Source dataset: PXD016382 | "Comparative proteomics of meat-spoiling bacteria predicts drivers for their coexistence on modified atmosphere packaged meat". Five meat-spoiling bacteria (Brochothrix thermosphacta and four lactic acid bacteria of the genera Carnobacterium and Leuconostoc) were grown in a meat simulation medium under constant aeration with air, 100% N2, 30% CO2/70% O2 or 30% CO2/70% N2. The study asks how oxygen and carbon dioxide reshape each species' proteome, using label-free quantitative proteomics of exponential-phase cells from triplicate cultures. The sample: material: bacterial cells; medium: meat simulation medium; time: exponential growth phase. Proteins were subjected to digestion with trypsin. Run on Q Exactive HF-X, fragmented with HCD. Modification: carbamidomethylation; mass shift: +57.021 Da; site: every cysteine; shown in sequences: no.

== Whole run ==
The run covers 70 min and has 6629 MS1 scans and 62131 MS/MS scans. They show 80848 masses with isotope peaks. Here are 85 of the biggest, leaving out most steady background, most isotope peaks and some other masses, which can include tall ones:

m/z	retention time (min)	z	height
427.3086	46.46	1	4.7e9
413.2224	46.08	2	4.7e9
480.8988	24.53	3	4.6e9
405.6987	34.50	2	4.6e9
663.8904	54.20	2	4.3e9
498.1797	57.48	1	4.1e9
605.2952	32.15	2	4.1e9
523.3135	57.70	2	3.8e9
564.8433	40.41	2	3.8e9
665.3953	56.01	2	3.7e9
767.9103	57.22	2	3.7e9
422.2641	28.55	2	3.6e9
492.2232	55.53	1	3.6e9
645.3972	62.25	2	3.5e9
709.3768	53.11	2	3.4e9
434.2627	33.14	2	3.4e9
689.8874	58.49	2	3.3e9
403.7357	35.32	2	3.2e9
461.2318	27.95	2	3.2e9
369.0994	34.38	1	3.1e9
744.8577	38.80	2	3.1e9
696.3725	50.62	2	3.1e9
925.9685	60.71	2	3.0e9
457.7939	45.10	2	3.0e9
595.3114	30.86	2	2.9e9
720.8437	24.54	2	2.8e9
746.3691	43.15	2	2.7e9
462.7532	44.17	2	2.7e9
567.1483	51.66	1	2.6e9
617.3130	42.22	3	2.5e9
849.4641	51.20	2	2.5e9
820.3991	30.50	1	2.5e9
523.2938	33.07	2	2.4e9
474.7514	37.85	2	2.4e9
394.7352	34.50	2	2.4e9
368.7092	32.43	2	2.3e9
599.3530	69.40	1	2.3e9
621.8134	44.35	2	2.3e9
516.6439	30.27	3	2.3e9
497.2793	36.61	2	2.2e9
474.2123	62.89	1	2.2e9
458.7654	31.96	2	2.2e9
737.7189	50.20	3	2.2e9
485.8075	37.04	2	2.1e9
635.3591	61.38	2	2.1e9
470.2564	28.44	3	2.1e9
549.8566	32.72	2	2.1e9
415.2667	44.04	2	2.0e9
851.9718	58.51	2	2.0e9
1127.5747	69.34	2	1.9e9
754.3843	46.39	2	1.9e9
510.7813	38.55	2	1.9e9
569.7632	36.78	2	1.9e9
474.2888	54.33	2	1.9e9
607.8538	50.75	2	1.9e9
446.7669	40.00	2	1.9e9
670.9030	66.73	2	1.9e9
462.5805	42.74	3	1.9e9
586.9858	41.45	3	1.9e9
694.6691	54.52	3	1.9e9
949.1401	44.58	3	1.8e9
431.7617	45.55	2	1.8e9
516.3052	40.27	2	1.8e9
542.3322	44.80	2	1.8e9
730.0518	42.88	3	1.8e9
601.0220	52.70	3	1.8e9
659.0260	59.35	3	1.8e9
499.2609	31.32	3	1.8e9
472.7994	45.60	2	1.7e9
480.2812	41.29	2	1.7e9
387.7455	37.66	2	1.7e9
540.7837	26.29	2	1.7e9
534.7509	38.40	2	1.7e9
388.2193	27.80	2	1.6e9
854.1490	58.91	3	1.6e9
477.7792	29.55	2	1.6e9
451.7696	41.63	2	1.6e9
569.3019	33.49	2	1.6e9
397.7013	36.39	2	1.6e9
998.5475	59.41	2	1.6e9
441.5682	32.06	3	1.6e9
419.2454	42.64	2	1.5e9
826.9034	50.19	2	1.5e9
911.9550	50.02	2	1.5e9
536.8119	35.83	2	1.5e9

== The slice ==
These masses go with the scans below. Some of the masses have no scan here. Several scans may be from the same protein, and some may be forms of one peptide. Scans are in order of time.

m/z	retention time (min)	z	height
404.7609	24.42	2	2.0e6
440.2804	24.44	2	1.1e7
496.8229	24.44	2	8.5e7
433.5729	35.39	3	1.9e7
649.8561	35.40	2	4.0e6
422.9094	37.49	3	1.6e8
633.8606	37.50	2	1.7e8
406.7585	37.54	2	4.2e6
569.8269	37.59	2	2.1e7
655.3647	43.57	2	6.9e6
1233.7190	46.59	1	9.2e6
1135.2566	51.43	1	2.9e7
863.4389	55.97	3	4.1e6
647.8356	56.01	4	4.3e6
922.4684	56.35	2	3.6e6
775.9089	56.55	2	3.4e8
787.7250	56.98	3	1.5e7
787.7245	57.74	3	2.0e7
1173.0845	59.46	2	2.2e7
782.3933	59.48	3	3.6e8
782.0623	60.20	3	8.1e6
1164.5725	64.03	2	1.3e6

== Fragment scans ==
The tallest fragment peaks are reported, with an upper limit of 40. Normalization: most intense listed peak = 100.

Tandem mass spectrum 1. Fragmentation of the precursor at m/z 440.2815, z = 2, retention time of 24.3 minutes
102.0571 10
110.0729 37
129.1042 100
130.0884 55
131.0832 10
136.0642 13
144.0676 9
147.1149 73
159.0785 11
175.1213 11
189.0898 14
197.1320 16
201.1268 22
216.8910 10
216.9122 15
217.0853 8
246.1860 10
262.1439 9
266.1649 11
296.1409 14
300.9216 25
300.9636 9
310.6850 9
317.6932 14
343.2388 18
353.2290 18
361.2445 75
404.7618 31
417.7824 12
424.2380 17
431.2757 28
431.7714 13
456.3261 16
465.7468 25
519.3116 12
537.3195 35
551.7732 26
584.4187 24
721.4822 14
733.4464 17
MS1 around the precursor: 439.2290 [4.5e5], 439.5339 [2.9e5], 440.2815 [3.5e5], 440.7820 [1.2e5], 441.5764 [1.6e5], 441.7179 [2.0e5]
Annotated peaks:
mz,ion
110.0729,imm. H
129.1042,y1-H2O
130.0884,y1-NH3
131.0832,a2
147.1149,y1
159.0785,b2
197.1320,PV internal
246.1860,y2
266.1649,HK internal
296.1409,b3
317.6932,b6^2+
343.2388,y3
361.2445,y6^2+
404.7618,y7^2+
424.2380,b4
431.2757,parent-H2O^2+
431.7714,parent-NH3^2+
456.3261,y4
519.3116,b5-H2O
537.3195,b5
584.4187,y5
721.4822,y6
733.4464,b7
Top hit: ASHKLPVK
Reliability: confident, 99%
From: Large ribosomal subunit protein uL16 (rplP, A0AAW9JV74)

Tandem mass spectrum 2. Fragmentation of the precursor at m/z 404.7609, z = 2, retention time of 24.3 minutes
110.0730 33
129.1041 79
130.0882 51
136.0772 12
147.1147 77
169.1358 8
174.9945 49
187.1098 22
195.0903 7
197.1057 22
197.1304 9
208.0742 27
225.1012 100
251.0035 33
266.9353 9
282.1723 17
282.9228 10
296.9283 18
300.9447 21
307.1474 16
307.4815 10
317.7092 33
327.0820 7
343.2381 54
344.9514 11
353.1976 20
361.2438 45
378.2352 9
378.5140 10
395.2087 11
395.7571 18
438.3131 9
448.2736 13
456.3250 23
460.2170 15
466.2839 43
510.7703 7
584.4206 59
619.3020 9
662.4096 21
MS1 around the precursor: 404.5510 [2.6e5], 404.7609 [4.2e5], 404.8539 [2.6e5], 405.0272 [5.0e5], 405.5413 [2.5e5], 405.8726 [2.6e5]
Relative to scan 1, the neutral mass is about 71.04 Da lighter. The two peak together, so the shorter may have broken off the longer in the ion source. Recurring here: scan 1's y1, y3, y4, y5 and y6^2+. Moved by the same mass, divided by the ion's charge: scan 1's b3 to 225.1012 (b2 here), b4 to 353.1976 (b3 here), b5 to 466.2839 (b4 here), b6^2+ to 282.1723 (b5^2+ here), b7 to 662.4096 (b6 here).
Annotated peaks:
mz,ion
110.0730,imm. H
129.1041,y1-H2O
130.0882,y1-NH3
147.1147,y1
169.1358,PV-CO internal
197.1057,a2
197.1304,PV internal
225.1012,b2
282.1723,b5^2+
343.2381,y3
353.1976,b3
361.2438,y6^2+
395.7571,parent-H2O^2+
438.3131,y4-H2O
448.2736,b4-H2O
456.3250,y4
466.2839,b4
584.4206,y5
662.4096,b6
Top hit: SHKLPVK
Reliability: confident, 99%
From: Large ribosomal subunit protein uL16 (rplP, A0AAW9JV74)

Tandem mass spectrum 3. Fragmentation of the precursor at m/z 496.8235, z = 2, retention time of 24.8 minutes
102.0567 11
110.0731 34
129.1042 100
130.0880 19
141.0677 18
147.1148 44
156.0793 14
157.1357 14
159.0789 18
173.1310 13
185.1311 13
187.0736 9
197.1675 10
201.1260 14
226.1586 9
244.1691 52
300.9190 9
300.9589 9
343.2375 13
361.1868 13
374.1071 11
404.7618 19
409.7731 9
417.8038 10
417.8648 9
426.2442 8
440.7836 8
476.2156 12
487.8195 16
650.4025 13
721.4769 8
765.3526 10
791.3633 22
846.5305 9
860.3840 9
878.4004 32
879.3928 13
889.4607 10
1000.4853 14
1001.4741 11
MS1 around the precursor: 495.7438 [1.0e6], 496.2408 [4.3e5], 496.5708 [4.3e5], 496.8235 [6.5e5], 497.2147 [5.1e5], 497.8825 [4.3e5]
Against scan 1, this peptide measures about 113.08 Da heavier. The two peak together, so the shorter may have broken off the longer in the ion source. The peaks in common include that scan's y1, y3, y6 and y7^2+. Shifted by that mass: scan 1's b5 to 650.4025 (b6 here), b7 to 846.5305 (b8 here).
Annotated peaks:
mz,ion
110.0731,imm. H
129.1042,y1-H2O
130.0880,y1-NH3
147.1148,y1
157.1357,a2
185.1311,b2
244.1691,a3
343.2375,y3
404.7618,y7^2+
487.8195,parent-H2O^2+
650.4025,b6
721.4769,y6
846.5305,b8
Top hit: LASHKLPVK
Reliability: confident, 98%
From: Large ribosomal subunit protein uL16 (rplP, A0AAW9JV74)

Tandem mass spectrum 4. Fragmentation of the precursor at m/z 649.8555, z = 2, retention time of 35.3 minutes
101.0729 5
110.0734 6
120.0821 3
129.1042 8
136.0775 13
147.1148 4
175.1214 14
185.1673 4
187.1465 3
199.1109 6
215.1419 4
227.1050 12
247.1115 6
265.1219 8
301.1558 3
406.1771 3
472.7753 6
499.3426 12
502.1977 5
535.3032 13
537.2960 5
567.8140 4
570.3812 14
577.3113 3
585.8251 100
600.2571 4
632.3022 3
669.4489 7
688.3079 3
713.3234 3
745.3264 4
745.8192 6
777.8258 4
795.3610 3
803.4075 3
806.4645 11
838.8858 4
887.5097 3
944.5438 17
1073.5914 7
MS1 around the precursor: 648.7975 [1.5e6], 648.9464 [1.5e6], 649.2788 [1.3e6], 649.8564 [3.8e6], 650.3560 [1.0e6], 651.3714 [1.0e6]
Annotated peaks:
mz,ion
101.0729,a2
175.1214,y1
199.1109,PE-CO internal
227.1050,PE internal
472.7753,y8^2+
499.3426,y4
502.1977,PEGW(+31.99) internal
537.2960,y9^2+
570.3812,y5
577.3113,y10-NH3^2+
585.8251,y10^2+
669.4489,y6
944.5438,y8
1073.5914,y9
Top hit: GAPEGW(+31.99)VAPVKR
Reliability: fairly confident, 90%
From: Large ribosomal subunit protein uL16 (rplP, A0AAW9JV74)

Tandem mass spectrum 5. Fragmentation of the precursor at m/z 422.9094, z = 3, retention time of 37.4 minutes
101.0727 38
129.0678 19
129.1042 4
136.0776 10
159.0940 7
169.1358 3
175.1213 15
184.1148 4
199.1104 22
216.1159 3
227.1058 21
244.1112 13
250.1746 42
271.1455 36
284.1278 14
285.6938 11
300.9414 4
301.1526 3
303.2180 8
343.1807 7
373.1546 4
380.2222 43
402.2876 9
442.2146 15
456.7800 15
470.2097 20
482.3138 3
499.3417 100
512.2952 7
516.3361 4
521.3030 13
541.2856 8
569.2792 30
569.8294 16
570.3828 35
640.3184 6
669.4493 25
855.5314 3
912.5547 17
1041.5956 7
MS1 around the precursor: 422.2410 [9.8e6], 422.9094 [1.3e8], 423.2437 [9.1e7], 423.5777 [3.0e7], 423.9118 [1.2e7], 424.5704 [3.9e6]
Against scan 4, this peptide measures about 31.99 Da lighter. Shared peaks include that scan's y1, y4, y5 and y6. Shifted by that mass, divided by the ion's charge: scan 4's y8 to 912.5547, y8^2+ to 456.7800, y9 to 1041.5956, y9^2+ to 521.3030, y10^2+ to 569.8294.
Annotated peaks:
mz,ion
101.0727,a2
129.0678,b2
159.0940,imm. W
175.1213,y1
199.1104,PE-CO internal
216.1159,GW-CO internal
227.1058,PE internal
244.1112,GW internal
250.1746,y4^2+
284.1278,PEG internal
285.6938,y5^2+
303.2180,y2
343.1807,GWV internal
373.1546,EGW internal
380.2222,y10^3+
402.2876,y3
456.7800,y8^2+
470.2097,PEGW internal
482.3138,y4-NH3
499.3417,y4
512.2952,y9-H2O^2+
521.3030,y9^2+
569.2792,PEGWV internal
569.8294,y10^2+
570.3828,y5
640.3184,PEGWVA internal
669.4493,y6
855.5314,y7
912.5547,y8
1041.5956,y9
Top hit: GAPEGWVAPVKR
Reliability: confident, 99%
From: Large ribosomal subunit protein uL16 (rplP, A0AAW9JV74)

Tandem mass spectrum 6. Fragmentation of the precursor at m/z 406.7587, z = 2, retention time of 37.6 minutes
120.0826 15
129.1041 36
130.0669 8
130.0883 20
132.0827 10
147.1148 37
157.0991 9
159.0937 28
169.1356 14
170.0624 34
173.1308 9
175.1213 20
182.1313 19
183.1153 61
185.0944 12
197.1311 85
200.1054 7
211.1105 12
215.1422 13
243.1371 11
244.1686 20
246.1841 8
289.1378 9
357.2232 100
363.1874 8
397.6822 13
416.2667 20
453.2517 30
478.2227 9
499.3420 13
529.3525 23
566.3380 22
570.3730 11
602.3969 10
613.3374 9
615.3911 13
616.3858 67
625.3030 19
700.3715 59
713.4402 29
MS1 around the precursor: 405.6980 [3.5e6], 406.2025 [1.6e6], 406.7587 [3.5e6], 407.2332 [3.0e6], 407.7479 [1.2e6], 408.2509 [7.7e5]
Annotated peaks:
mz,ion
169.1356,a2
175.1213,y1
197.1311,b2
357.2232,y6^2+
416.2667,y3
529.3525,y4
616.3858,y5
713.4402,y6
Top hit: VPSIIQR
Reliability: confident, 99%
From: Amidohydrolase (RAK27_04165, A0AAW9JYR7)

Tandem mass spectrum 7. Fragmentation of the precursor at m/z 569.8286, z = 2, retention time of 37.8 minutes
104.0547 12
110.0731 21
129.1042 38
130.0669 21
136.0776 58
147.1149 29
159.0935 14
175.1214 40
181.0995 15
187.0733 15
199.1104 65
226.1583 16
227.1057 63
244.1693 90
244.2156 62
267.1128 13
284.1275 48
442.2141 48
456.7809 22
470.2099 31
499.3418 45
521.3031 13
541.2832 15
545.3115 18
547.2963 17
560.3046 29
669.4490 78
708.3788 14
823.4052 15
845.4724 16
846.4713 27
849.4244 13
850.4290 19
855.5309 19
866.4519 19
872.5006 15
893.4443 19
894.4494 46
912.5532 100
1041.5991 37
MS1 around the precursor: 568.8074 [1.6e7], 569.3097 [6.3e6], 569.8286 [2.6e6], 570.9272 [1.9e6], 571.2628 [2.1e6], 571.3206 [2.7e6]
Compared with scan 5, this peptide measures about 128.06 Da lighter. Recurring here: that scan's y1, y4, y6, y7, y8, y8^2+, y9 and y9^2+.
Annotated peaks:
mz,ion
159.0935,imm. W
175.1214,y1
187.0733,EG internal
199.1104,a2
227.1057,b2
284.1275,b3
442.2141,a4
456.7809,y8^2+
470.2099,b4
499.3418,y4
521.3031,y9^2+
669.4490,y6
855.5309,y7
912.5532,y8
1041.5991,y9
Top hit: PEGWVAPVKR
Reliability: confident, 99%
From: Large ribosomal subunit protein uL16 (rplP, A0AAW9JV74)

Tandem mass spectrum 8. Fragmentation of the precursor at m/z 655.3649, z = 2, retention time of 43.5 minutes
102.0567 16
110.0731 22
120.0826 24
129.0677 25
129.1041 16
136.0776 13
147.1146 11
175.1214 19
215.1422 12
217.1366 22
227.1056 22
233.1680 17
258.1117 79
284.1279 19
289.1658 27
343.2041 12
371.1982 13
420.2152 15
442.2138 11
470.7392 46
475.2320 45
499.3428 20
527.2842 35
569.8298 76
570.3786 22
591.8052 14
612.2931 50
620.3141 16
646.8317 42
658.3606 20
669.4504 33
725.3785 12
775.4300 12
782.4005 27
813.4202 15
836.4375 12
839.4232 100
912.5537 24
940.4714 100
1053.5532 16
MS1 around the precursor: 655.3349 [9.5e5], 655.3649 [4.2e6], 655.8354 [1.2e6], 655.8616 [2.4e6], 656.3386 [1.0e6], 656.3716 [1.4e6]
Against scan 5, this peptide measures about 43.01 Da heavier. Shared peaks include that scan's y1, y4, y5, y6, y8 and y10^2+.
Annotated peaks:
mz,ion
102.0567,imm. E
175.1214,y1
284.1279,PEG internal
499.3428,y4
569.8298,y10^2+
570.3786,y5
669.4504,y6
912.5537,y8
Top hit: (+43.01)-GAPEGWVAPVKR
Reliability: leaning, 70%
From: Large ribosomal subunit protein uL16 (rplP, A0AAW9JV74), if the peptide is right

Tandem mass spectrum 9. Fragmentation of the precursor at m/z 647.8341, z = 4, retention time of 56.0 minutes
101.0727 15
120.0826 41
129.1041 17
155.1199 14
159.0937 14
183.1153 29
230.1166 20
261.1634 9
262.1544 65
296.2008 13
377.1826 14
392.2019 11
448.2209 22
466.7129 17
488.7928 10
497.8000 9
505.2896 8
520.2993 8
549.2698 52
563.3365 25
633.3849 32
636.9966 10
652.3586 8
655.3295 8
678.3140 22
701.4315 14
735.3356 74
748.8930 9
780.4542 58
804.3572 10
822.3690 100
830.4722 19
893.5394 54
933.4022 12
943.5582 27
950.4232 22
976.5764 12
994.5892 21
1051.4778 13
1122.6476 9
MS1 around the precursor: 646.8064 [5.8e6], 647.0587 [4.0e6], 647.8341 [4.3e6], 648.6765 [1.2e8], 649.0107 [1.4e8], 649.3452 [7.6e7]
Annotated peaks: -
Top hit: no peptide assigned

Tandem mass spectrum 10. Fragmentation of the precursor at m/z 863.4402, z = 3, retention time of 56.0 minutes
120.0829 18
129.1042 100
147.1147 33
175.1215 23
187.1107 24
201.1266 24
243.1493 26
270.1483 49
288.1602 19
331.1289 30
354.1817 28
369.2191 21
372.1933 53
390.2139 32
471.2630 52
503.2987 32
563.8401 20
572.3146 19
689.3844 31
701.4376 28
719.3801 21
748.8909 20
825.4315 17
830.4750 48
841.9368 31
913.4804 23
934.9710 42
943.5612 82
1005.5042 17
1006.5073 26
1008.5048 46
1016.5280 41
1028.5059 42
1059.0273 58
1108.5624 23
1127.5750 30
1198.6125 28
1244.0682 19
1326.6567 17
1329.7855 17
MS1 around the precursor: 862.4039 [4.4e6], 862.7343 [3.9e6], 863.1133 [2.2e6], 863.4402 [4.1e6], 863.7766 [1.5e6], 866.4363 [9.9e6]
Annotated peaks:
mz,ion
120.0829,imm. F
175.1215,y1
201.1266,VT internal
243.1493,b3
354.1817,b4-H2O
372.1933,b4
390.2139,y3
471.2630,b5
503.2987,y4
572.3146,b6
689.3844,y5
719.3801,b7
748.8909,y13^2+
841.9368,y14^2+
913.4804,y7
934.9710,y16^2+
1008.5048,y17^2+
1028.5059,y8
1059.0273,y18^2+
1108.5624,y19^2+
1127.5750,y9
1198.6125,y10
Top hit: GGKEVTFGEWGLQAVDSHWITNR selected as M+1
Reliability: confident, 99%
From: Large ribosomal subunit protein uL16 (rplP, A0AAW9JV74)

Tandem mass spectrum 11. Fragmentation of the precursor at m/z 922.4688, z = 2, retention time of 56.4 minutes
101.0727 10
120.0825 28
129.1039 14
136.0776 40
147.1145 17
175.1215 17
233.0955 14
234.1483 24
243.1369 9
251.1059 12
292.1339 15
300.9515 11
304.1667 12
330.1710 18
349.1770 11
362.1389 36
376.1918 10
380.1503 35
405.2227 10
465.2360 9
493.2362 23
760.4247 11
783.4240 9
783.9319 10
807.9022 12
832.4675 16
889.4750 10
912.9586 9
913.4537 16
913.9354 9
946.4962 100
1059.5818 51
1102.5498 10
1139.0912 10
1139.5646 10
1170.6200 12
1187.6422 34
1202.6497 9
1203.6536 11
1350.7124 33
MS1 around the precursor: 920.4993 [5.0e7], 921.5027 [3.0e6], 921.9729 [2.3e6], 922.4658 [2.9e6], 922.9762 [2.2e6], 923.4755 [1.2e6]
Annotated peaks: -
Top hit: unknown

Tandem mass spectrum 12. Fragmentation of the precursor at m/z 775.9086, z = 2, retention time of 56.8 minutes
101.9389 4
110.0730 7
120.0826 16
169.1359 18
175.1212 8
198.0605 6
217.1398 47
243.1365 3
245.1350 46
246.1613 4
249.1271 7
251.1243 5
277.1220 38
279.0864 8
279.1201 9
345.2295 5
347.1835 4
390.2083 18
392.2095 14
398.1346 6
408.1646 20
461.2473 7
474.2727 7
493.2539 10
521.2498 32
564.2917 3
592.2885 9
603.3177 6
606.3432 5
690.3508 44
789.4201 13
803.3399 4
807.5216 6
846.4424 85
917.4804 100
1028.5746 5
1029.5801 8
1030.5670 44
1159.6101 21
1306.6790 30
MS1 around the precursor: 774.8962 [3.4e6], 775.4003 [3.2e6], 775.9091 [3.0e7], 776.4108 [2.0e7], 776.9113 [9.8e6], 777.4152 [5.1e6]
Annotated peaks:
mz,ion
120.0826,imm. F
175.1212,y1
217.1398,a2
243.1365,EI internal
245.1350,b2
246.1613,y2
249.1271,FE-CO internal
251.1243,MF-CO internal
277.1220,FE internal
279.1201,MF internal
345.2295,y3
390.2083,FEI internal
392.2095,b3
408.1646,MFE internal
461.2473,FEIA internal
474.2727,y4
493.2539,a4
521.2498,b4
603.3177,y5
690.3508,y6
789.4201,y7
846.4424,y8
917.4804,y9
1030.5670,y10
1159.6101,y11
1306.6790,y12
Top hit: IMFEIAGVSEEVAR
Reliability: confident, 99%
From: Large ribosomal subunit protein uL16 (rplP, A0AAW9JV74)

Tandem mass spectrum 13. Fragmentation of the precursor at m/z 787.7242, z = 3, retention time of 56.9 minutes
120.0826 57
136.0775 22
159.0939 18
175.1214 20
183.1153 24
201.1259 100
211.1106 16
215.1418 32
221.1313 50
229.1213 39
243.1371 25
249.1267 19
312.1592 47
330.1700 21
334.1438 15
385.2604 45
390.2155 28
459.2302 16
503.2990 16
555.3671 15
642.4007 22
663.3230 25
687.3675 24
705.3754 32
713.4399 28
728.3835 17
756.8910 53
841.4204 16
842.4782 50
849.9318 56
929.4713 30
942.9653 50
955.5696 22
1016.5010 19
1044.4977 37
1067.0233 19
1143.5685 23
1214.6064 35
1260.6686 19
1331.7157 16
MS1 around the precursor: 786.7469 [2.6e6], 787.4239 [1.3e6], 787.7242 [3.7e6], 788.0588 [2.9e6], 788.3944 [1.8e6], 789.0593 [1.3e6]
Annotated peaks:
mz,ion
120.0826,imm. F
159.0939,imm. W
175.1214,y1
201.1259,a2
211.1106,b2-H2O
215.1418,IT internal
221.1313,TF-CO internal
229.1213,b2
249.1267,TF internal
312.1592,b3-H2O
330.1700,b3
334.1438,FGE internal
390.2155,y3
459.2302,b4-H2O
503.2990,y4
663.3230,y11-NH3^2+
687.3675,y5-H2O
705.3754,y5
728.3835,y12^2+
756.8910,y13^2+
841.4204,y14-NH3^2+
849.9318,y14^2+
929.4713,y7
942.9653,y16^2+
1016.5010,y17^2+
1044.4977,y8
1067.0233,y18^2+
1143.5685,y9
1214.6064,y10
Top hit: EVTFGEWGLQAVDSHW(+15.99)ITNR
Reliability: fairly confident, 90%
From: Large ribosomal subunit protein uL16 (rplP, A0AAW9JV74)

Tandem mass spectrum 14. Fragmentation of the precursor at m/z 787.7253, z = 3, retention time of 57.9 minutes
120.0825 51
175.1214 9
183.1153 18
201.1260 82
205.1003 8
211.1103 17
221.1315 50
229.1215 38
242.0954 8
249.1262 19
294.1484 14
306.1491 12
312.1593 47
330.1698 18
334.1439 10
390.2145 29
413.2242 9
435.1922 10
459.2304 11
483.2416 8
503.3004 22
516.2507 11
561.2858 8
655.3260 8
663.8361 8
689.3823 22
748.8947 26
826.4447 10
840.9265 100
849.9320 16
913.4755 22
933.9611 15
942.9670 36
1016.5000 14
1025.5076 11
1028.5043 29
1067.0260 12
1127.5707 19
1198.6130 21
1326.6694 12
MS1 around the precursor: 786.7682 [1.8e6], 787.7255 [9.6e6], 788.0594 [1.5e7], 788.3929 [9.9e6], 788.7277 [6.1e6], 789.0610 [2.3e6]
The same precursor as scan 13. A modification may sit on another residue here, which would move the fragments between the two sites. The peaks in common include that scan's b3, y1, y3, y4, y14^2+, y16^2+, y17^2+ and y18^2+.
Annotated peaks:
mz,ion
120.0825,imm. F
175.1214,y1
201.1260,a2
205.1003,FG internal
211.1103,b2-H2O
221.1315,TF-CO internal
229.1215,b2
249.1262,TF internal
306.1491,TFG internal
312.1593,b3-H2O
330.1698,b3
334.1439,FGE internal
390.2145,y3
435.1922,TFGE internal
459.2304,b4-H2O
503.3004,y4
516.2507,b5-H2O
655.3260,y11-NH3^2+
663.8361,y11^2+
689.3823,y5
748.8947,y13^2+
826.4447,y6
840.9265,y14-H2O^2+
849.9320,y14^2+
913.4755,y7
933.9611,y16-H2O^2+
942.9670,y16^2+
1016.5000,y17^2+
1028.5043,y8
1067.0260,y18^2+
1127.5707,y9
1198.6130,y10
1326.6694,y11
Top hit: EVTFGEW(+15.99)GLQAVDSHWITNR
Reliability: fairly confident, 90%
From: Large ribosomal subunit protein uL16 (rplP, A0AAW9JV74)

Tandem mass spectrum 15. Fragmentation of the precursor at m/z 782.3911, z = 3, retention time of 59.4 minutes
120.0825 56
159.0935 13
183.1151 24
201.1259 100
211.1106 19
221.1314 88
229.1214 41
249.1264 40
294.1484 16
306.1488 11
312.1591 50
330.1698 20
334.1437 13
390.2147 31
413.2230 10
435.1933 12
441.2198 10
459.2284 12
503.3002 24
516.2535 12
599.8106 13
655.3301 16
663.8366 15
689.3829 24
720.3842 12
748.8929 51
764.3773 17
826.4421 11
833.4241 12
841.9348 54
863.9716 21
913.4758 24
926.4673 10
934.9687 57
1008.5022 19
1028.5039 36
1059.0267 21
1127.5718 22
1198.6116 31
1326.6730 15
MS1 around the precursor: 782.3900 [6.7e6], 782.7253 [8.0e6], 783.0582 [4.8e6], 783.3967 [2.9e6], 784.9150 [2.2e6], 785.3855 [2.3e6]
Against scan 13, the neutral mass is about 16.00 Da lighter. Recurring here: that scan's b2, b3, y3 and y4. Shifted by that mass: that scan's y5 to 689.3829, y7 to 913.4758, y8 to 1028.5039, y9 to 1127.5718, y10 to 1198.6116.
Annotated peaks:
mz,ion
120.0825,imm. F
159.0935,imm. W
201.1259,a2
211.1106,b2-H2O
221.1314,TF-CO internal
229.1214,b2
249.1264,TF internal
306.1488,TFG internal
312.1591,b3-H2O
330.1698,b3
334.1437,FGE internal
390.2147,y3
435.1933,TFGE internal
459.2284,b4-H2O
503.3002,y4
516.2535,b5-H2O
599.8106,y10^2+
655.3301,y11-NH3^2+
663.8366,y11^2+
689.3829,y5
720.3842,y12^2+
748.8929,y13^2+
826.4421,y6
833.4241,y14-NH3^2+
841.9348,y14^2+
913.4758,y7
934.9687,y16^2+
1008.5022,y17^2+
1028.5039,y8
1059.0267,y18^2+
1127.5718,y9
1198.6116,y10
1326.6730,y11
Top hit: EVTFGEWGLQAVDSHWITNR
Reliability: confident, 99%
From: Large ribosomal subunit protein uL16 (rplP, A0AAW9JV74)

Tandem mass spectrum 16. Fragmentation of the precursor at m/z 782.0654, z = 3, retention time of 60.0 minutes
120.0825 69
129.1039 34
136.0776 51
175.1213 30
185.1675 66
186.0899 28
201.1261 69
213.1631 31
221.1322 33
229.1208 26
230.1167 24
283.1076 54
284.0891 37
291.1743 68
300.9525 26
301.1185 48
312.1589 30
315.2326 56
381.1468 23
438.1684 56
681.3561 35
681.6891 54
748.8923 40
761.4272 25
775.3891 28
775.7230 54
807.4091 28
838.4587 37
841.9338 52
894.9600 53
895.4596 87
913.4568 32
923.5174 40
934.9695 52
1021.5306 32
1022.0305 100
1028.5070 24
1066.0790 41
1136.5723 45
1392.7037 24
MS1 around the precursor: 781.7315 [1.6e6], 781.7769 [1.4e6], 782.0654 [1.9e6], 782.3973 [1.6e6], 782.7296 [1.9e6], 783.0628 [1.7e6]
Annotated peaks:
mz,ion
120.0825,imm. F
175.1213,y1
201.1261,a2
229.1208,b2
312.1589,b3-H2O
748.8923,y13^2+
841.9338,y14^2+
895.4596,y7-H2O
1028.5070,y8
Top hit: EVTFGQWGLQAVDSHWITNR
Reliability: fairly confident, 90%
From: a variant or close relative of Large ribosomal subunit protein uL16 (rplP, A0AAW9JV74)

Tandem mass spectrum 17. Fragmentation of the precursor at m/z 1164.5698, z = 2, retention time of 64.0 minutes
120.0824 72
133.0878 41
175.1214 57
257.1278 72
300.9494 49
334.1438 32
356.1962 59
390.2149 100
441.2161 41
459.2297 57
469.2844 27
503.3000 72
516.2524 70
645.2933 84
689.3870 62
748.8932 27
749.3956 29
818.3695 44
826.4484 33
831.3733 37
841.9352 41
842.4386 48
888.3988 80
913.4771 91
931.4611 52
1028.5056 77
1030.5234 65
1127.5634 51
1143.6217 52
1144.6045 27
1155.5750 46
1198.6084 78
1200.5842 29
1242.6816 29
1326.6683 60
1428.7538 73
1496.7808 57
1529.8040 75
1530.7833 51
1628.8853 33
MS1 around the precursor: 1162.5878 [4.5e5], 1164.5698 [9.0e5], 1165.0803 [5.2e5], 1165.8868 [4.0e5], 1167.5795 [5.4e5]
Annotated peaks: -
Top hit: unidentified

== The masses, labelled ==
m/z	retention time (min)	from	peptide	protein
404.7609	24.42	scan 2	SHKLPVK	rplP
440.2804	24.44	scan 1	ASHKLPVK	rplP
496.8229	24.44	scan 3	LASHKLPVK	rplP
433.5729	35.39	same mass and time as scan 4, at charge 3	GAPEGW(+31.99)VAPVKR	rplP
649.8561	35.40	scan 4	GAPEGW(+31.99)VAPVKR	rplP
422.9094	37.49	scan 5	GAPEGWVAPVKR	rplP
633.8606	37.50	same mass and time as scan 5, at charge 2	GAPEGWVAPVKR	rplP
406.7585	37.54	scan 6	VPSIIQR	Amidohydrolase (A0AAW9JYR7)
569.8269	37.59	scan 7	PEGWVAPVKR	rplP
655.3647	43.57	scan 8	(+43.01)-GAPEGWVAPVKR (uncertain)	rplP, if the peptide is right
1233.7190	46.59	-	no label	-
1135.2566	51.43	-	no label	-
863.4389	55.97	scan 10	GGKEVTFGEWGLQAVDSHWITNR selected as M+1	rplP
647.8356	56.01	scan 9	no label	-
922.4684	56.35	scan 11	no label	-
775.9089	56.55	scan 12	IMFEIAGVSEEVAR	rplP
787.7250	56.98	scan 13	EVTFGEWGLQAVDSHW(+15.99)ITNR	rplP
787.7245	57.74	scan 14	EVTFGEW(+15.99)GLQAVDSHWITNR	rplP
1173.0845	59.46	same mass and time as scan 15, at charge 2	EVTFGEWGLQAVDSHWITNR	rplP
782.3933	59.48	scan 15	EVTFGEWGLQAVDSHWITNR	rplP
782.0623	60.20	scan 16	EVTFGQWGLQAVDSHWITNR	a variant or close relative of rplP
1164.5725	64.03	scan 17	no label	-

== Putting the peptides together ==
- Scans 1, 2, 3, 4, 5, 7, 10, 12, 13, 14, 15 and 16: 9 peptides of Large ribosomal subunit protein uL16 (rplP, A0AAW9JV74) or of its close relatives. Scan 8 may belong here too.